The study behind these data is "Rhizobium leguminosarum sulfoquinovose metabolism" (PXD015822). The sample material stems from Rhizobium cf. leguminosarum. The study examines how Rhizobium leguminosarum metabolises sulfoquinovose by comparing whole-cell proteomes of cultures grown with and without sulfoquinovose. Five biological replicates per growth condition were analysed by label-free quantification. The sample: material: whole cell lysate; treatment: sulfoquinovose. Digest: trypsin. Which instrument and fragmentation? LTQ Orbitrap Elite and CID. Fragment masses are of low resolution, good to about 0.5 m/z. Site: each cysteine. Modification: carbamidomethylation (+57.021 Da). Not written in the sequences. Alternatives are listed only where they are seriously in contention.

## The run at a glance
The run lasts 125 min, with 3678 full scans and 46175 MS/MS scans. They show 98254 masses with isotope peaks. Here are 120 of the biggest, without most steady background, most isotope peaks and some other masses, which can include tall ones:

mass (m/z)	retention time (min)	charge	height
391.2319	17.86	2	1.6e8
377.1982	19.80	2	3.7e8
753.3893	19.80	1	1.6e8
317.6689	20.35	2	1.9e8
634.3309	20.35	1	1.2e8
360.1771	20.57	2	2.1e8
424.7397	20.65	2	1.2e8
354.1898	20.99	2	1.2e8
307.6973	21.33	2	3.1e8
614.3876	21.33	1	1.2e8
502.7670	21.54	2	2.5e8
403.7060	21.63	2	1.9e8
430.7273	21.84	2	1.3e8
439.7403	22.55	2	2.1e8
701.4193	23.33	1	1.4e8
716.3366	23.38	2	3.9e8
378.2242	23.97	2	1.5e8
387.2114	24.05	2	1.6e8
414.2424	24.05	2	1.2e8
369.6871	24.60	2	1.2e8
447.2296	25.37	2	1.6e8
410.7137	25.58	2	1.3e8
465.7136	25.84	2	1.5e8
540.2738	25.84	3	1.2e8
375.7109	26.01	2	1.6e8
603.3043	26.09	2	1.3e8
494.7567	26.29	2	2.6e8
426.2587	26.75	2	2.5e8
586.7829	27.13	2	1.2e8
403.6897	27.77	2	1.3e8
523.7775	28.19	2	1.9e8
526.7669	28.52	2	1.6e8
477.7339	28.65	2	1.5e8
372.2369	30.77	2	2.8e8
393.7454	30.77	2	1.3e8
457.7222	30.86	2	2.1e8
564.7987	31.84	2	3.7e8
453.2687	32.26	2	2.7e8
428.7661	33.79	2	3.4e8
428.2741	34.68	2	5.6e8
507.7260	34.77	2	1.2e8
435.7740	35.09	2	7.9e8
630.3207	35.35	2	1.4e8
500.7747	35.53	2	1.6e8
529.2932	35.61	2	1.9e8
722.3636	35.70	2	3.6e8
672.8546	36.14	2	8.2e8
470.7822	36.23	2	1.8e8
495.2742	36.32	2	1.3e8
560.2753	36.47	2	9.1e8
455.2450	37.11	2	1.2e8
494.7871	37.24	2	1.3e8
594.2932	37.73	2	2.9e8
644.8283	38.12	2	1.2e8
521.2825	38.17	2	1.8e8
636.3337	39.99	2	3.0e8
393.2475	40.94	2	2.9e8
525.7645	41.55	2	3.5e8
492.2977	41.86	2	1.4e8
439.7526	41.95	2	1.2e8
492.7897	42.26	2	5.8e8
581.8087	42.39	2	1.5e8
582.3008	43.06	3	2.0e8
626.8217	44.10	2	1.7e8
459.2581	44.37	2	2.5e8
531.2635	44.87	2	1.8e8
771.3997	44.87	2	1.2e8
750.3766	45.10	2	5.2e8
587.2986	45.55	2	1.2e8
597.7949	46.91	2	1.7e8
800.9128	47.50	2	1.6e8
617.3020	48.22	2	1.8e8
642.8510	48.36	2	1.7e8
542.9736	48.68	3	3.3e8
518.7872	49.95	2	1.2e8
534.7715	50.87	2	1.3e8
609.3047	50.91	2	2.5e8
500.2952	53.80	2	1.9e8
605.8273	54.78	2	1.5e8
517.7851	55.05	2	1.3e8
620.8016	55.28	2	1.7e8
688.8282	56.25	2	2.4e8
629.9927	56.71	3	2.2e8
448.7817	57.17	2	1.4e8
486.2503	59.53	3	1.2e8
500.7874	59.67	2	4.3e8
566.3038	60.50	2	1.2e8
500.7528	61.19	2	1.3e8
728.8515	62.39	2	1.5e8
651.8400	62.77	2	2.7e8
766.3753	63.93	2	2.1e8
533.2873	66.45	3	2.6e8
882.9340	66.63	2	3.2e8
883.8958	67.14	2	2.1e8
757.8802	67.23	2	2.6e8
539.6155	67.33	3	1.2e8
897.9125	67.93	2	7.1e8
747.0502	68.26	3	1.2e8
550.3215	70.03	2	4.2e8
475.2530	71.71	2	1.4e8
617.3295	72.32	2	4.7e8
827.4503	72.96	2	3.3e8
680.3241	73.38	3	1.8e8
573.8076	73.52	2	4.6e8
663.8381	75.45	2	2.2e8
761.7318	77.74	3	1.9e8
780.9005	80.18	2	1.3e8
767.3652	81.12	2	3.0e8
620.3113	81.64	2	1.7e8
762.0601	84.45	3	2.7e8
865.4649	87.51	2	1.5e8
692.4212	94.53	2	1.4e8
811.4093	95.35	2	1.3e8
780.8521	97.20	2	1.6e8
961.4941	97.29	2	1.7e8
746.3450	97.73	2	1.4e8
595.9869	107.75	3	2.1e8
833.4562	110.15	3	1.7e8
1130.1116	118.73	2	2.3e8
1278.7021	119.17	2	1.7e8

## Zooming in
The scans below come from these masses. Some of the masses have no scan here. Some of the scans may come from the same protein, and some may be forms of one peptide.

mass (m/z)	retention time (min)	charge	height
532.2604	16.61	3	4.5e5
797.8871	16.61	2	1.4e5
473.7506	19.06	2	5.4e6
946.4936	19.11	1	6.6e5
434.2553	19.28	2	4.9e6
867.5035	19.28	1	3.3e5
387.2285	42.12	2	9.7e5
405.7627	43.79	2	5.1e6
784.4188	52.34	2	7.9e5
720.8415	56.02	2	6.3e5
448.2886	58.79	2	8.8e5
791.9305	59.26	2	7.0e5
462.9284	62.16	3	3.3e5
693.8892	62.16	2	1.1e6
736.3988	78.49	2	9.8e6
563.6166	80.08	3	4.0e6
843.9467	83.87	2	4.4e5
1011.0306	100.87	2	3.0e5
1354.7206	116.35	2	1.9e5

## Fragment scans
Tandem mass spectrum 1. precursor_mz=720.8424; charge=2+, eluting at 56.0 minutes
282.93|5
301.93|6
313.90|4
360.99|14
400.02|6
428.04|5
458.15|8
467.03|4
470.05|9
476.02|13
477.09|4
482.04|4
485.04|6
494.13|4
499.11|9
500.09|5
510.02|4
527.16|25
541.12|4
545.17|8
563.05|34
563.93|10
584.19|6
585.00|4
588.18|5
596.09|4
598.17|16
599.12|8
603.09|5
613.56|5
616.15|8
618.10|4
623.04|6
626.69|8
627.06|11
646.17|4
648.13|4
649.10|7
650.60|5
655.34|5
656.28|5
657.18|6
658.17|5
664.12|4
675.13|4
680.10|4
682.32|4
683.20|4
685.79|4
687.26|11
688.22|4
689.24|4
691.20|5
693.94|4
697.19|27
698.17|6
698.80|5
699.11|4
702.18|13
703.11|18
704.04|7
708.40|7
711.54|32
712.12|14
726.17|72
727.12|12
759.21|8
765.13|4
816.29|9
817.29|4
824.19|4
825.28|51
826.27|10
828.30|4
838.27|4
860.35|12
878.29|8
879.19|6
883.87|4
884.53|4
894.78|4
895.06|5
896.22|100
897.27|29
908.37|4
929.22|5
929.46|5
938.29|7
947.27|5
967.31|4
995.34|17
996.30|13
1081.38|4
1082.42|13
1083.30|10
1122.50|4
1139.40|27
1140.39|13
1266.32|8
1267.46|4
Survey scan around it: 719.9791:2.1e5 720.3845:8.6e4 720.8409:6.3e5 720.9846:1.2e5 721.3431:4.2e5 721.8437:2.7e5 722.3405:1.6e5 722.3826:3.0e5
Peak annotations: 360.99: y3 +ADR; 476.02: y4 +D; 563.05: y5 +S; 726.17: y6 +Y; 825.28: y7 +V; 896.22: y8 +A; 995.34: y9 +V; 1082.42: y10 +S; 1139.40: y11 +G; 626.69: y12(2+) +I; 301.93: b3 +MGI; 545.17: b6 +GSV; 616.15: b7 +A; 878.29: b9 +VY; 458.15: y4-18; 428.04: b5-18; 527.16: b6-18; 598.17: b7-18; 697.19: b8-18; 860.35: b9-18; 947.27: b10-18; 588.18: a7; 687.26: a8; 711.54: precursor-18(2+); 477.09: y4 M+1; 563.93: y5 M+1; 698.17: b8-18 M+1; 727.12: y6 M+1; 826.27: y7 M+1; 897.27: y8 M+1; 996.30: y9 M+1; 1083.30: y10 M+1; 1140.39: y11 M+1
Top candidate: MGIGSVAVYSDADR (99%)
Protein: Urea carboxylase (uca, A0A7Y2R499, Rhizobium laguerreae)

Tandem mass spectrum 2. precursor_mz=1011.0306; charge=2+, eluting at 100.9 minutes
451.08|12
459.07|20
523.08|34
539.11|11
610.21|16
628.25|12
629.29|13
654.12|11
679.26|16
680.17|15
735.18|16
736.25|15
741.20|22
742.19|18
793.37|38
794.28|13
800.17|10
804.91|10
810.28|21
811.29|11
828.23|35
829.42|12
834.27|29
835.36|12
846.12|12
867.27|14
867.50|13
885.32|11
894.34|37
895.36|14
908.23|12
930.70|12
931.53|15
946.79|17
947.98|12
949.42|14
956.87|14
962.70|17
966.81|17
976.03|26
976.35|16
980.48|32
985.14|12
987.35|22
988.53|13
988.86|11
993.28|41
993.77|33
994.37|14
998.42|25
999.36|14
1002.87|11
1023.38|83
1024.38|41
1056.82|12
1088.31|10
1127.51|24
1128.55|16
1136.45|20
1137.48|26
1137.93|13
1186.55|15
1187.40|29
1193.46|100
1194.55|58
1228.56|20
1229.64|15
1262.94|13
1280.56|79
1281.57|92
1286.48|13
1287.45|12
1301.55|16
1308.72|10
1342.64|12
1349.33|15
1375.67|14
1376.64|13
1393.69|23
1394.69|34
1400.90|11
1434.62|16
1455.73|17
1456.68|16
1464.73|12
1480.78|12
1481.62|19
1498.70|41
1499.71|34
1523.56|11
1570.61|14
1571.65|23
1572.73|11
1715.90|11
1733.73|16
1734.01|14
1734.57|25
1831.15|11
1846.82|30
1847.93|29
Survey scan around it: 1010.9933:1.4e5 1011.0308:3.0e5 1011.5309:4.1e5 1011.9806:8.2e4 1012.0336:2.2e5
Peak annotations: 451.08: y3 +YLR; 679.26: y5 +LD; 793.37: y6 +N; 894.34: y7 +T; 1023.38: y8 +E; 1136.45: y9 +I; 1193.46: y10 +G; 1280.56: y11 +S; 1393.69: y12 +I; 1464.73: y13 +A; 628.25: b7; 741.20: b8 +I; 828.23: b9 +S; 885.32: b10 +G; 998.42: b11 +I; 1127.51: b12 +E; 1228.56: b13 +T; 1342.64: b14 +N; 1455.73: b15 +L; 1570.61: b16 +D; 1733.73: b17 +Y; 1846.82: b18 +L; 539.11: b6-18; 610.21: b7-18; 810.28: b9-18; 867.27: b10-18; 980.48: b11-18; 794.28: y6 M+1; 811.29: b9-18 M+1; 829.42: b9 M+1; 895.36: y7 M+1; 999.36: b11 M+1; 1024.38: y8 M+1; 1128.55: b12 M+1; 1194.55: y10 M+1; 1229.64: b13 M+1; 1456.68: b15 M+1; 1847.93: b18 M+1
Top candidate: AALAETAISGIETNLDYLR (99%)
Protein: Urea carboxylase (uca, A0A7Y2R499, Rhizobium laguerreae)

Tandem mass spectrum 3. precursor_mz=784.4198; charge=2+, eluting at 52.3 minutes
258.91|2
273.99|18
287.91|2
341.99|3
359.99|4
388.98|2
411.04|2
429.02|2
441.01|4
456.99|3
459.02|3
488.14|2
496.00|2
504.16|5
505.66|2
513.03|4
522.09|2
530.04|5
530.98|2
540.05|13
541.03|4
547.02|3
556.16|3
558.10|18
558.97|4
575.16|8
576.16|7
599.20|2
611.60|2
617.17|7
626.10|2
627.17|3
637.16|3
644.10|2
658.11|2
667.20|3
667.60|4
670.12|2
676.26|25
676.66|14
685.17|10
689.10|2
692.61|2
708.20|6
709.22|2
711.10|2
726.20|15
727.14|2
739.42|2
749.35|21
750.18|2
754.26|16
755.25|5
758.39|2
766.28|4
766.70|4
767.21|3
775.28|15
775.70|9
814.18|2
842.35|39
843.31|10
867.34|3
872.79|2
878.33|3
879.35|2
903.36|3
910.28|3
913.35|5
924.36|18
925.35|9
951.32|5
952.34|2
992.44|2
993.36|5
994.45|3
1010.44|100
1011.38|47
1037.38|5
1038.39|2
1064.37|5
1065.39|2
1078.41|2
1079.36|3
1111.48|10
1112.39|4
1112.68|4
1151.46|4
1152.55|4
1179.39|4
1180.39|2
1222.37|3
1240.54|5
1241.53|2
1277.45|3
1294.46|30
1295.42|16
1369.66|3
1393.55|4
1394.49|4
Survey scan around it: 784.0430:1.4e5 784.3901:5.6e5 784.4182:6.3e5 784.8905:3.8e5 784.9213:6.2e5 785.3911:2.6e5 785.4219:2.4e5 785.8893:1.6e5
Peak annotations: 488.14: y4; 575.16: y5 +S; 842.35: y8 +PGL; 913.35: y9 +A; 1010.44: y10 +P; 505.66: y10(2+); 1111.48: y11 +T; 556.16: y11(2+); 1240.54: y12 +E; 1369.66: y13 +E; 685.17: y13(2+); 558.10: b5; 726.20: b7 +PA; 1151.46: b12; 1393.55: b14 +EI; 992.44: y10-18; 676.26: y13-18(2+); 540.05: b5-18; 637.16: b6-18; 708.20: b7-18; 429.02: a4; 627.17: a6; 775.28: precursor-18(2+); 541.03: b5-18 M+1; 558.97: b5 M+1; 709.22: b7-18 M+1; 727.14: b7 M+1; 843.31: y8 M+1; 1011.38: y10 M+1; 1112.39: y11 M+1; 1241.53: y12 M+1; 1394.49: b14 M+1
Top candidate: VVEETPAPGLSAEIR (99%)
Protein: Urea carboxylase (uca, A0A7Y2R499, Rhizobium laguerreae)

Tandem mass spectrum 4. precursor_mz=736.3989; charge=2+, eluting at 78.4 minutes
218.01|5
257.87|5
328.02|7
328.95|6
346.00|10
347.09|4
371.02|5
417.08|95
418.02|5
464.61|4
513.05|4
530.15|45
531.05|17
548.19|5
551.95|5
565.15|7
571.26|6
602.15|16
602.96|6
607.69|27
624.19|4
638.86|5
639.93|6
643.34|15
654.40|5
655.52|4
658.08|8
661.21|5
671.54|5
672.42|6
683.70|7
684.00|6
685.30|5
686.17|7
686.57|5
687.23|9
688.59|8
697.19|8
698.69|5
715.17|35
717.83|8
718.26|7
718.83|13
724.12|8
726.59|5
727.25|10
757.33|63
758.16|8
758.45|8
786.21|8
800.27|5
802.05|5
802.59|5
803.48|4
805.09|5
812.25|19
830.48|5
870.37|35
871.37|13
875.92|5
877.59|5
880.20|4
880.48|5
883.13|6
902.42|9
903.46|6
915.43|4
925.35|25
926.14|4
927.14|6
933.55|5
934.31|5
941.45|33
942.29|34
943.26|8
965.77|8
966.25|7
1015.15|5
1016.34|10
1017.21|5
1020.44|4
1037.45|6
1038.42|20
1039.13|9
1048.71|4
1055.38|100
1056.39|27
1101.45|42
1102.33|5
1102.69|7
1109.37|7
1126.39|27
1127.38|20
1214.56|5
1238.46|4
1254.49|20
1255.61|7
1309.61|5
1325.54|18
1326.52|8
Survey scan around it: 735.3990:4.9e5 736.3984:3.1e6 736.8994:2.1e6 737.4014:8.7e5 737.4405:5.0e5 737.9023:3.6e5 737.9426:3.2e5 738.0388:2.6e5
Peak annotations: 218.01: y2 +AK; 346.00: y3 +Q; 417.08: y4 +A; 530.15: y5 +L; 643.34: y6 +I; 757.33: y7 +N; 870.37: y8 +I; 941.45: y9 +A; 1101.45: y10 +C; 1214.56: y11 +L; 607.69: y11(2+); 257.87: b3 +GAE; 371.02: b4 +L; 531.05: b5 +C; 602.15: b6 +A; 715.17: b7 +I; 942.29: b9 +NI; 1055.38: b10 +L; 1126.39: b11 +A; 1254.49: b12 +Q; 1325.54: b13 +A; 328.02: y3-18; 697.19: b7-18; 812.25: b8-17; 925.35: b9-17; 1037.45: b10-18; 1038.42: b10-17; 1109.37: b11-17; 687.23: a7; 727.25: precursor-18(2+); 418.02: y4 M+1; 602.96: b6 M+1; 758.16: y7 M+1; 871.37: y8 M+1; 943.26: b9 M+1; 1056.39: b10 M+1; 1102.33: y10 M+1; 1127.38: b11 M+1; 1255.61: b12 M+1
Top candidate: GAELCAINILAQAK (99%)
Protein: Putative endoribonuclease-L-PSP family protein (CUJ84_Chr001828, A0A2K9Z271, Rhizobium leguminosarum)

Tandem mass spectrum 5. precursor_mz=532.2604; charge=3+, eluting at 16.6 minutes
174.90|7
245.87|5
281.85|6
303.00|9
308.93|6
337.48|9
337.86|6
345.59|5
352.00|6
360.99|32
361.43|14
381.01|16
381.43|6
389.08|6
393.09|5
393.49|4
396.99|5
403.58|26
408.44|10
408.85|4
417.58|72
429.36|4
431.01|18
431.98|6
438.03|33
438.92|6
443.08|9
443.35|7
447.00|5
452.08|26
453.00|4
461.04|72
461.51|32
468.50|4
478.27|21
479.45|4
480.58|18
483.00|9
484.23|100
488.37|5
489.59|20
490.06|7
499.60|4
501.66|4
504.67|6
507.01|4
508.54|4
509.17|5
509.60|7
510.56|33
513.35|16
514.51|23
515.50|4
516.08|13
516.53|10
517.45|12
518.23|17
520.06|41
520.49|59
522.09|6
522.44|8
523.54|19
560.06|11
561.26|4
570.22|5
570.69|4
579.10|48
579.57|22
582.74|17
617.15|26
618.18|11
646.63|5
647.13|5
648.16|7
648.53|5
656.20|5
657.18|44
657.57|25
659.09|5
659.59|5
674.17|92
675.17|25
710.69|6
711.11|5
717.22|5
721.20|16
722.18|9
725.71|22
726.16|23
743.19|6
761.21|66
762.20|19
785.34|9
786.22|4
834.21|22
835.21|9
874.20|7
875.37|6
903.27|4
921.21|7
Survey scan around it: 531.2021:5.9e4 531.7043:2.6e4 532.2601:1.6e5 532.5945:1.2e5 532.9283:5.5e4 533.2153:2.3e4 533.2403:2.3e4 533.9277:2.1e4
Peak annotations: 174.90: y1 +R; 303.00: y2 +Q; 431.01: y3 +Q; 560.06: y4 +E; 617.15: y5 +G; 674.17: y6 +G; 761.21: y7 +S; 381.01: y7(2+); 579.10: y11(2+); 657.18: y12(2+) +R; 725.71: y13(2+) +H; 484.23: y13(3+); 513.35: y14(3+) +S; 721.20: b7; 360.99: b7(2+); 834.21: b8 +L; 417.58: b8(2+); 461.04: b9(2+) +S; 489.59: b10(2+) +G; 518.23: b11(2+) +G; 582.74: b12(2+) +E; 646.63: b13(2+) +Q; 710.69: b14(2+) +Q; 656.20: y6-18; 903.27: b9-18; 452.08: b9-18(2+); 480.58: b10-18(2+); 438.03: b4 or y8(2+); 431.98: y3 M+1; 618.18: y5 M+1; 675.17: y6 M+1; 722.18: b7 M+1; 762.20: y7 M+1; 835.21: b8 M+1
Top candidate: GSHRPGELSGGEQQR (99%)
Protein: ABC transporter (A4A59_27750, A0A154ICN4, Rhizobium leguminosarum)

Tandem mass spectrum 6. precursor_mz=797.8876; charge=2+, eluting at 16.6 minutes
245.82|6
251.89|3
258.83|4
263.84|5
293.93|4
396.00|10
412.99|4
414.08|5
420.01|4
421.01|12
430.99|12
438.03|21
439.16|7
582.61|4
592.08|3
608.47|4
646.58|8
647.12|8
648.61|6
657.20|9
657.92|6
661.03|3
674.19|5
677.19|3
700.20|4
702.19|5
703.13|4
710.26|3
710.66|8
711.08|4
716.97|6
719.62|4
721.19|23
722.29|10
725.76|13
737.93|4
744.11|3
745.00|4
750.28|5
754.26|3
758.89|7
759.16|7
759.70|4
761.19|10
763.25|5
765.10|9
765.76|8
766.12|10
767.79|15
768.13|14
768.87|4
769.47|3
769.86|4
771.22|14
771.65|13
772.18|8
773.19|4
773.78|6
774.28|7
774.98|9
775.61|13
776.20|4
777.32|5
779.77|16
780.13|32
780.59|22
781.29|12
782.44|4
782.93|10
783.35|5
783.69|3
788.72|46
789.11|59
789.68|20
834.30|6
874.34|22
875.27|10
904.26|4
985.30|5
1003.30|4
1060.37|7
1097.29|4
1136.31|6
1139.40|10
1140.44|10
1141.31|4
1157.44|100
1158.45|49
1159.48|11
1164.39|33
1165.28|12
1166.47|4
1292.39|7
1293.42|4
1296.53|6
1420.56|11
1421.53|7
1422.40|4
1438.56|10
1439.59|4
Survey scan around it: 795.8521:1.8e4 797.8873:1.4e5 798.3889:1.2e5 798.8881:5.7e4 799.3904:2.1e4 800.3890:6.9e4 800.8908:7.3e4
The same neutral mass as scan 5, in a different charge state and at about the same time. Recurring here: that scan's b7, b8, y3, y6, y7 and y13(2+).
Peak annotations: 430.99: y3 +QQR; 674.19: y6 +GGE; 761.19: y7 +S; 874.34: y8 +L; 1003.30: y9 +E; 1060.37: y10 +G; 1157.44: y11 +P; 725.76: y13(2+) +HR; 438.03: b4; 592.08: b6 +PG; 721.19: b7 +E; 834.30: b8 +L; 1164.39: b12; 1292.39: b13 +Q; 1420.56: b14 +Q; 414.08: y3-17; 744.11: y7-17; 985.30: y9-18; 1139.40: y11-18; 1296.53: y12-17; 420.01: b4-18; 421.01: b4-17; 904.26: b9-17; 657.20: y6-17 or y12(2+); 789.11: precursor-18(2+); 439.16: b4 M+1; 722.29: b7 M+1; 875.27: y8 M+1; 1158.45: y11 M+1; 1165.28: b12 M+1; 1293.42: b13 M+1; 1421.53: b14 M+1
Top candidate: GSHRPGELSGGEQQR (99%)
Protein: ABC transporter (A4A59_27750, A0A154ICN4, Rhizobium leguminosarum)

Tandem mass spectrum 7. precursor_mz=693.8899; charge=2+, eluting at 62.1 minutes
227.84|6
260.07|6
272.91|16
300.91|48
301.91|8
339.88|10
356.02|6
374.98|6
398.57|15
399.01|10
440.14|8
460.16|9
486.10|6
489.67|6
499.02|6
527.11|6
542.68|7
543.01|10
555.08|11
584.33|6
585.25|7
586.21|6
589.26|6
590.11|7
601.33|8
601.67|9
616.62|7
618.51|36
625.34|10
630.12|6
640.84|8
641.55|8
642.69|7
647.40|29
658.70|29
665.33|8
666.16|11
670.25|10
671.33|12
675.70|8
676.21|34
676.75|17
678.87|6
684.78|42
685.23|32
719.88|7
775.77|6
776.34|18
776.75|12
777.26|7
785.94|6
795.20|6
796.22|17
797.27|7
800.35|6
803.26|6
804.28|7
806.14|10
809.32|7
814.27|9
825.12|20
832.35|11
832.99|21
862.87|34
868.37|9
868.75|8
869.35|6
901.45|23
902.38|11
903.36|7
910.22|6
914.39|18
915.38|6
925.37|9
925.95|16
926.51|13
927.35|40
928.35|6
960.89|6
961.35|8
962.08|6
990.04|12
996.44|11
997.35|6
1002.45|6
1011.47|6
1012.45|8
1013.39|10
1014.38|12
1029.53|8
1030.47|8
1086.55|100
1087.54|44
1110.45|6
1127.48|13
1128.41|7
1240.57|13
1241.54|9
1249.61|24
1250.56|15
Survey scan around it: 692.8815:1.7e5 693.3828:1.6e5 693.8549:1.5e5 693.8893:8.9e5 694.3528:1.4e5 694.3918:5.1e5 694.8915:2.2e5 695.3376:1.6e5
Peak annotations: 260.07: y2 +LK; 460.16: y4 +SI; 901.45: y9; 1029.53: y10 +Q; 1086.55: y11 +G; 1249.61: y12 +Y; 625.34: y12(2+); 300.91: b2 +HY; 486.10: b4 +GQ; 543.01: b5 +G; 814.27: b8 +GTL; 927.35: b9 +L; 1014.38: b10 +S; 1127.48: b11 +I; 1240.57: b12 +L; 1011.47: y10-18; 796.22: b8-18; 996.44: b10-18; 1110.45: b11-17; 684.78: precursor-18(2+); 902.38: y9 M+1; 928.35: b9 M+1; 1087.54: y11 M+1; 1128.41: b11 M+1; 1241.54: b12 M+1; 1250.56: y12 M+1
Top candidate: HYGQGGTLLSILK (99%)
Protein: ABC transporter (A4A59_27750, A0A154ICN4, Rhizobium leguminosarum)

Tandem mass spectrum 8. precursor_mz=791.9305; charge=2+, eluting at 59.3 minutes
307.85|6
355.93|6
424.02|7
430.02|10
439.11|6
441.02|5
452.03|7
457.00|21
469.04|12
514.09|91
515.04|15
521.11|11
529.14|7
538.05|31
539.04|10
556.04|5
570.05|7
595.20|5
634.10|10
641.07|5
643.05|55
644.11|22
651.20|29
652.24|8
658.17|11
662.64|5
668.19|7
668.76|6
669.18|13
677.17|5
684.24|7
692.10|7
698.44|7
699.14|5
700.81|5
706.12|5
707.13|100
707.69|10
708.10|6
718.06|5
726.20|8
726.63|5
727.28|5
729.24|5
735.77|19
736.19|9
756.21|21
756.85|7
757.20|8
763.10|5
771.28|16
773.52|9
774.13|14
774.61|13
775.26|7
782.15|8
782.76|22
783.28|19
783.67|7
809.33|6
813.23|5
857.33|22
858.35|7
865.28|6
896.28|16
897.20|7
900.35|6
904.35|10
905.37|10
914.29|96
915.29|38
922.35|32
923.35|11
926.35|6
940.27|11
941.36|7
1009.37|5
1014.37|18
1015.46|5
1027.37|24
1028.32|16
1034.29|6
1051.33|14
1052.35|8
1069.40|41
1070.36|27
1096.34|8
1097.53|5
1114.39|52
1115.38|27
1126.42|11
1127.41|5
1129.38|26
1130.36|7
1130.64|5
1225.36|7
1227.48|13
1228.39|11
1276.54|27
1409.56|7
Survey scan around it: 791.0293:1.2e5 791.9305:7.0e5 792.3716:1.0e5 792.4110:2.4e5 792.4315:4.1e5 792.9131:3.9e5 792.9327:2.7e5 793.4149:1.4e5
Peak annotations: 457.00: y4; 514.09: y5 +G; 643.05: y6 +E; 756.21: y7 +I; 857.33: y8 +T; 914.29: y9 +G; 1027.37: y10 +I; 1114.39: y11 +S; 1227.48: y12 +L; 355.93: b4; 469.04: b5 +L; 556.04: b6 +S; 669.18: b7 +I; 726.20: b8 +G; 940.27: b10 +TI; 1069.40: b11 +E; 1126.42: b12 +G; 439.11: y4-18; 896.28: y9-18; 1009.37: y10-18; 452.03: b5-17; 538.05: b6-18; 651.20: b7-18; 809.33: b9-18; 922.35: b10-18; 1051.33: b11-18; 441.02: a5; 782.76: precursor-18(2+); 515.04: y5 M+1; 644.11: y6 M+1; 858.35: y8 M+1; 915.29: y9 M+1; 941.36: b10 M+1; 1028.32: y10 M+1; 1070.36: b11 M+1; 1115.38: y11 M+1; 1127.41: b12 M+1; 1228.39: y12 M+1
Top candidate: AGQVLSIGTIEGPGQR (99%)
Protein: a variant or close relative of Urea carboxylase (uca, A0A7Y2R499, Rhizobium laguerreae)

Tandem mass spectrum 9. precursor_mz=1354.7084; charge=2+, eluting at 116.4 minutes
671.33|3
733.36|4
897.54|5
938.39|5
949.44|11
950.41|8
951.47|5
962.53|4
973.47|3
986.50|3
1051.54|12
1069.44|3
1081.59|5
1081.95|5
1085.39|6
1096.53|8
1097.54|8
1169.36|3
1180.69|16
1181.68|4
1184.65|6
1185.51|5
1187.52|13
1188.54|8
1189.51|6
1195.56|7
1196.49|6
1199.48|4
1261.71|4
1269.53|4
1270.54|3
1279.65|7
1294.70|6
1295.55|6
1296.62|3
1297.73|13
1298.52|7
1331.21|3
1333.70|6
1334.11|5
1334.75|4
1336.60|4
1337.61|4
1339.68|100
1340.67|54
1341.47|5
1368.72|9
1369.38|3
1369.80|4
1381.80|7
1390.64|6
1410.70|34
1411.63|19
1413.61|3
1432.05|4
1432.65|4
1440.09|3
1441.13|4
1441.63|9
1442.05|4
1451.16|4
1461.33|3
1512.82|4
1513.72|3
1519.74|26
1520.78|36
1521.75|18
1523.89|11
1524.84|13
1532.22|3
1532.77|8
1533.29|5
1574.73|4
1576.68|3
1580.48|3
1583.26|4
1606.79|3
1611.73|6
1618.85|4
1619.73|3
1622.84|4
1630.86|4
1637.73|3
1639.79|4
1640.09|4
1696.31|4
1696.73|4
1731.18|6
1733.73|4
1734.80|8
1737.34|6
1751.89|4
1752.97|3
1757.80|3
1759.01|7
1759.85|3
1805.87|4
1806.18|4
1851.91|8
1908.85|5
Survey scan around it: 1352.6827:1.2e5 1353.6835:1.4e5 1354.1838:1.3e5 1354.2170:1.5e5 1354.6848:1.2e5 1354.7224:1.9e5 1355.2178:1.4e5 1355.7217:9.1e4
Peak annotations: 986.50: y9; 1339.68: y13; 1410.70: y14 +A; 1523.89: y15 +L; 1622.84: y16 +V; 1751.89: y17 +E; 1184.65: b11; 1297.73: b12 +L; 1368.72: b13 +A; 1096.53: y10-18; 1097.54: y10-17; 938.39: b9-18; 1279.65: b12-18; 1340.67: y13 M+1; 1411.63: y14 M+1; 1524.84: y15 M+1; 1752.97: y17 M+1
Top candidate: DIAFVPDVVEVLAPGAQSSIQELPGR isolated at M+1 (40%); or DIAFVPDVVEVLAPGAQ(deam)SSIQELPGR (10%)
Protein: Urea carboxylase (uca, A0A7Y2R499, Rhizobium laguerreae), if the peptide is right

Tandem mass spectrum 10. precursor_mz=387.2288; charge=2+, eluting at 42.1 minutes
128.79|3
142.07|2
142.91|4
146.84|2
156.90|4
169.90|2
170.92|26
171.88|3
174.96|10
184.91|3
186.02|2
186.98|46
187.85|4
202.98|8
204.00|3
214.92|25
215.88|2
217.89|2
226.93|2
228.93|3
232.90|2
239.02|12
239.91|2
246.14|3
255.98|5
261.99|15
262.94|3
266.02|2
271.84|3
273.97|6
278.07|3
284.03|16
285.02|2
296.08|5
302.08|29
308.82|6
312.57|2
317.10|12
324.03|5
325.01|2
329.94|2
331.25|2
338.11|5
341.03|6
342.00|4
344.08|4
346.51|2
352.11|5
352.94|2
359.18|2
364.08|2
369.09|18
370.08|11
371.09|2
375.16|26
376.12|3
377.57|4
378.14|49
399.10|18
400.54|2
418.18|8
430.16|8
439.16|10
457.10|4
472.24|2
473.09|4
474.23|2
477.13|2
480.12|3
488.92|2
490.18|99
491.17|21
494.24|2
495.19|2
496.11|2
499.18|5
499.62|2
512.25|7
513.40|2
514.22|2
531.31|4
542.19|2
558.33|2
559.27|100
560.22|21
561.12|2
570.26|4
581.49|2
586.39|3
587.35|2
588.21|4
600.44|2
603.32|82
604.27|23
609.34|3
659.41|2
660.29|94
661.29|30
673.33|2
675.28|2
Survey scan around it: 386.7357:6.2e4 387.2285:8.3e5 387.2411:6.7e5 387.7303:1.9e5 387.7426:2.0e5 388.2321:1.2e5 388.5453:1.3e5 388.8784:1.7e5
Peak annotations: 174.96: y1 +R; 261.99: y2 +S; 375.16: y3 +L; 490.18: y4 +D; 603.32: y5 +I; 302.08: y5(2+); 660.29: y6 +G; 170.92: b2 +IG; 284.03: b3 +I; 399.10: b4 +D; 512.25: b5 +L; 473.09: y4-17; 494.24: b5-18; 142.91: a2; 378.14: precursor-18(2+); 376.12: y3 M+1; 491.17: y4 M+1; 513.40: b5 M+1; 604.27: y5 M+1; 661.29: y6 M+1
Top candidate: IGIDLSR (80%); or LGIDISR (10%)
Protein: Aspartic protease (A4A59_18305, A0A154IIX1, Rhizobium leguminosarum)

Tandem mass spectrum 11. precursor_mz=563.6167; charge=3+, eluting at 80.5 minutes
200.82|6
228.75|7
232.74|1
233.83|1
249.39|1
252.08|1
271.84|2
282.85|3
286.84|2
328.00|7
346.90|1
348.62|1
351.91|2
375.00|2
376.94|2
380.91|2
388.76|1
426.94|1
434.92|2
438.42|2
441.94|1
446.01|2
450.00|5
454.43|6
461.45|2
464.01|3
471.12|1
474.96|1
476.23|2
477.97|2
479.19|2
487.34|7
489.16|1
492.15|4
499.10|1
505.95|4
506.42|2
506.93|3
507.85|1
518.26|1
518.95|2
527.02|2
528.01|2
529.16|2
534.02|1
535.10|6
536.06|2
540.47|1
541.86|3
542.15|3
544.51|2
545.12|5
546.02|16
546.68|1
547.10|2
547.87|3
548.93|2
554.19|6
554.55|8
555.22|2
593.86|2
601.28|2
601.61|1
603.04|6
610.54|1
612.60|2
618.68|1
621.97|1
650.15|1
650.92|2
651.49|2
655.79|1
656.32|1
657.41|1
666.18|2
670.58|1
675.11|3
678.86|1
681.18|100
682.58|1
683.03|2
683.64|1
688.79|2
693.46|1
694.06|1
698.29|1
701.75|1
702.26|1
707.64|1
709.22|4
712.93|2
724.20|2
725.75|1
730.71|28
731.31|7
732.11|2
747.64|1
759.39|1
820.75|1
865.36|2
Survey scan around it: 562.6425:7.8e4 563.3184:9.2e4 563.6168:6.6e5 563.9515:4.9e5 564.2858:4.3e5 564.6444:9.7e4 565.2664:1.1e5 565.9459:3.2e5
Peak annotations: nothing assigned
Top candidate: not identified

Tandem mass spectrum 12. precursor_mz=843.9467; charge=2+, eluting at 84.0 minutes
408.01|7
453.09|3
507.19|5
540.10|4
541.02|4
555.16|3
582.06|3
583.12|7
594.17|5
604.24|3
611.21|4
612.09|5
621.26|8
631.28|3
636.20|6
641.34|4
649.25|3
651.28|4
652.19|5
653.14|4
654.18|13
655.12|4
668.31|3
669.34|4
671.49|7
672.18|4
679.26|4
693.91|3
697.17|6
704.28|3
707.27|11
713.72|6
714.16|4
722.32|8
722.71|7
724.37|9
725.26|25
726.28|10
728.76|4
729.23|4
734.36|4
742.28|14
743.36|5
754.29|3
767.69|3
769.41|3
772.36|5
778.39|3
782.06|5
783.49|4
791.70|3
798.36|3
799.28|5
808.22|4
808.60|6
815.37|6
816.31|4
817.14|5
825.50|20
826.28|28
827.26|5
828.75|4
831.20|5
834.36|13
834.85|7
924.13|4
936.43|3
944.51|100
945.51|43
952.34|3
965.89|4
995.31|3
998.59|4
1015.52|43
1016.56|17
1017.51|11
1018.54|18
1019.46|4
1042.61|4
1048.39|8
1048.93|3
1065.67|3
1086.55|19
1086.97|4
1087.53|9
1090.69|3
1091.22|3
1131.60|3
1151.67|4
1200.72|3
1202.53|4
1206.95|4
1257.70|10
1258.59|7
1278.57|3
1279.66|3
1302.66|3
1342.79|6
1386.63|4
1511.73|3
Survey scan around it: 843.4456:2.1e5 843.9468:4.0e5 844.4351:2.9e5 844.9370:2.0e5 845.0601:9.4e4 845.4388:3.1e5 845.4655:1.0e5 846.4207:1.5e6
Peak annotations: nothing assigned
Top candidate: not identified

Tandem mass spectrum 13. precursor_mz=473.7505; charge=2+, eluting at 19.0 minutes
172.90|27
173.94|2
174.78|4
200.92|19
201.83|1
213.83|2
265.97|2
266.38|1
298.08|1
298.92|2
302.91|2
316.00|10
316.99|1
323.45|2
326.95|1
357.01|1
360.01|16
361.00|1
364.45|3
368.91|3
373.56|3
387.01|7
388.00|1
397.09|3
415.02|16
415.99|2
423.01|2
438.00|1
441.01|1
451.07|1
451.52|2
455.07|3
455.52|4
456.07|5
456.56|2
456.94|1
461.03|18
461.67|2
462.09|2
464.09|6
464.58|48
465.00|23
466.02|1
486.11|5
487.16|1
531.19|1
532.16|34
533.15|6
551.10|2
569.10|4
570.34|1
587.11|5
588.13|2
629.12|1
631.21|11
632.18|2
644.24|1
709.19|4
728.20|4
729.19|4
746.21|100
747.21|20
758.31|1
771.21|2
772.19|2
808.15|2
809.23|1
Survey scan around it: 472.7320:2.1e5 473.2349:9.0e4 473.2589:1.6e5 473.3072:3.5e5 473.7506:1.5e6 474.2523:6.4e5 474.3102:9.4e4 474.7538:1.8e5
Peak annotations: 360.01: y3 +GQR; 461.03: y4 +T; 532.16: y5 +A; 631.21: y6 +V; 746.21: y7 +D; 373.56: y7(2+); 200.92: b2 +TV; 316.00: b3 +D; 415.02: b4 +V; 486.11: b5 +A; 587.11: b6 +T; 728.20: y7-18; 729.19: y7-17; 397.09: b4-18; 569.10: b6-18; 172.90: a2; 387.01: a4; 464.58: precursor-18(2+); 361.00: y3 M+1; 415.99: b4 M+1; 487.16: b5 M+1; 533.15: y5 M+1; 588.13: b6 M+1; 632.18: y6 M+1; 747.21: y7 M+1
Top candidate: TVDVATGQR (99%)
Protein: Putative endoribonuclease-L-PSP family protein (CUJ84_Chr001828, A0A2K9Z271, Rhizobium leguminosarum)

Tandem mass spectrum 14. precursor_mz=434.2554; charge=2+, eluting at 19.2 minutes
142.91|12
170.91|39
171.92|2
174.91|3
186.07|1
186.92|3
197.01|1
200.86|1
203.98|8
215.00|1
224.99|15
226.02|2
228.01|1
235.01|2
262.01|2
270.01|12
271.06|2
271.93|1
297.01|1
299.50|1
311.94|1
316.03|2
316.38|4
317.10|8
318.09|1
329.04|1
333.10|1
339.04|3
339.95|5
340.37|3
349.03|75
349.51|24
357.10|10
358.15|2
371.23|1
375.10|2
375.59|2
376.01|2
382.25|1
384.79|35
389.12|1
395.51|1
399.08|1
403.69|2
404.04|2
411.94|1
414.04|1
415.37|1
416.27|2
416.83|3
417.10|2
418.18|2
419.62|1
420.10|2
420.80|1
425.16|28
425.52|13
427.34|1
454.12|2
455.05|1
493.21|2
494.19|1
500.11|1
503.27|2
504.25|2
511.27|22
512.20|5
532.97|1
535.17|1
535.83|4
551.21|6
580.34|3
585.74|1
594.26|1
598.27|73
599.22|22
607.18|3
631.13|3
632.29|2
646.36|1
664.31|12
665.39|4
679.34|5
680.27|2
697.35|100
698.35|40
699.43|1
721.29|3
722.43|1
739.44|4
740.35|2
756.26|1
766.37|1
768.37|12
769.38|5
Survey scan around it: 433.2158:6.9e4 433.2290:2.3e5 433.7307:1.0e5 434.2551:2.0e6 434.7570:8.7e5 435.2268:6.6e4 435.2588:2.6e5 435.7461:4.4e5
Peak annotations: 203.98: y2 +GK; 317.10: y3 +L; 454.12: y4 +H; 511.27: y5 +G; 598.27: y6 +S; 697.35: y7 +V; 349.03: y7(2+); 768.37: y8 +A; 384.79: y8(2+); 170.91: b2 +VA; 270.01: b3 +V; 357.10: b4 +S; 551.21: b6 +GH; 664.31: b7 +L; 721.29: b8 +G; 580.34: y6-18; 679.34: y7-18; 339.04: b4-18; 142.91: a2; 425.16: precursor-18(2+); 358.15: b4 M+1; 512.20: y5 M+1; 599.22: y6 M+1; 665.39: b7 M+1; 698.35: y7 M+1; 722.43: b8 M+1; 769.38: y8 M+1
Top candidate: VAVSGHLGK (99%)
Protein: Putative endoribonuclease-L-PSP family protein (CUJ84_Chr001828, A0A2K9Z271, Rhizobium leguminosarum)

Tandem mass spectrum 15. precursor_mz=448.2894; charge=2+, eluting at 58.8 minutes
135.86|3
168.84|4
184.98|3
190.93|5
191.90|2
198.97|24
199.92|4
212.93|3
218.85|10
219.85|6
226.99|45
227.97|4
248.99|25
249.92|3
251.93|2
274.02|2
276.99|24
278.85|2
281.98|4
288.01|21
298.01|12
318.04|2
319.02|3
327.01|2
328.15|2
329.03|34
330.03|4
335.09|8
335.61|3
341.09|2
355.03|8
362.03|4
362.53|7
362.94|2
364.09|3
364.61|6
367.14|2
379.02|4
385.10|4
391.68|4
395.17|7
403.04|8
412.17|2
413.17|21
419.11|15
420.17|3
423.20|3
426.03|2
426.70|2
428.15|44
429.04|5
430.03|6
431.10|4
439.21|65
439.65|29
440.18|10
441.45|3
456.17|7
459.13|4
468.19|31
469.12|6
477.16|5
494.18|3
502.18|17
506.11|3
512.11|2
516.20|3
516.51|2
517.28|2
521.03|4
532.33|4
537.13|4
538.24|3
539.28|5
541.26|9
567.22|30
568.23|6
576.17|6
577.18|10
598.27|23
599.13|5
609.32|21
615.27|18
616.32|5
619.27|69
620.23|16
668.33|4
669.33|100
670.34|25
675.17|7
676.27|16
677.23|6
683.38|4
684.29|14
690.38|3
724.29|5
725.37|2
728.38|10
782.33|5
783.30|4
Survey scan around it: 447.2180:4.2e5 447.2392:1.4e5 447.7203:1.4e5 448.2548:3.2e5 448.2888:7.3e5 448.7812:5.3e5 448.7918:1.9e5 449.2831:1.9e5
Peak annotations: 329.03: y3 +PGR; 428.15: y4 +V; 541.26: y5 +L; 598.27: y6 +G; 669.33: y7 +A; 335.09: y7(2+); 782.33: y8 +L; 226.99: b2 +LL; 298.01: b3 +A; 355.03: b4 +G; 468.19: b5 +L; 567.22: b6 +V; 198.97: a2; 439.21: precursor-18(2+); 429.04: y4 M+1; 469.12: b5 M+1; 568.23: b6 M+1; 599.13: y6 M+1; 670.34: y7 M+1
Top candidate: LLAGLVPGR (99%)
Protein: Aspartic protease (A4A59_18305, A0A154IIX1, Rhizobium leguminosarum)

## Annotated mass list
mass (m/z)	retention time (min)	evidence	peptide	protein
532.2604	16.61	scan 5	GSHRPGELSGGEQQR	ABC transporter (A0A154ICN4)
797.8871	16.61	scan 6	GSHRPGELSGGEQQR	ABC transporter (A0A154ICN4)
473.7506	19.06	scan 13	TVDVATGQR	Putative endoribonuclease-L-PSP family protein (A0A2K9Z271)
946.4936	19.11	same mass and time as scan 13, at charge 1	TVDVATGQR	Putative endoribonuclease-L-PSP family protein (A0A2K9Z271)
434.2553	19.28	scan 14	VAVSGHLGK	Putative endoribonuclease-L-PSP family protein (A0A2K9Z271)
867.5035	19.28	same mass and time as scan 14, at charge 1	VAVSGHLGK	Putative endoribonuclease-L-PSP family protein (A0A2K9Z271)
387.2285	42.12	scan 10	IGIDLSR (I or L uncertain)	Aspartic protease (A0A154IIX1)
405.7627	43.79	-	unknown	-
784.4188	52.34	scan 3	VVEETPAPGLSAEIR	uca
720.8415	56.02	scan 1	MGIGSVAVYSDADR	uca
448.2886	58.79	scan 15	LLAGLVPGR	Aspartic protease (A0A154IIX1)
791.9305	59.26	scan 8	AGQVLSIGTIEGPGQR	a variant or close relative of uca
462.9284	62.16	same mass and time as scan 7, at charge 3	HYGQGGTLLSILK	ABC transporter (A0A154ICN4)
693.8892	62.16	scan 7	HYGQGGTLLSILK	ABC transporter (A0A154ICN4)
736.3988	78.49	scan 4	GAELCAINILAQAK	Putative endoribonuclease-L-PSP family protein (A0A2K9Z271)
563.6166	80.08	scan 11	unknown	-
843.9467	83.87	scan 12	unknown	-
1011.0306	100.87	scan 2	AALAETAISGIETNLDYLR	uca
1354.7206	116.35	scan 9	DIAFVPDVVEVLAPGAQSSIQELPGR isolated at M+1 (only a guess)	uca, if the peptide is right

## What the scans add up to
- Scans 1, 2, 3 and 8: 4 peptides of Urea carboxylase (uca, A0A7Y2R499, Rhizobium laguerreae) or of its close relatives. Scan 9 may belong here too.
- Scans 4, 13 and 14: 3 peptides of Putative endoribonuclease-L-PSP family protein (CUJ84_Chr001828, A0A2K9Z271, Rhizobium leguminosarum). These scans cover residues 49-80 of its 156 residues.
- Scans 5, 6 and 7: 2 peptides of ABC transporter (A4A59_27750, A0A154ICN4, Rhizobium leguminosarum). These scans cover residues 15-27 and 140-154 of its 227 residues.
- Scans 10 and 15: 2 peptides of Aspartic protease (A4A59_18305, A0A154IIX1, Rhizobium leguminosarum). These scans cover residues 93-101 and 156-162 of its 233 residues.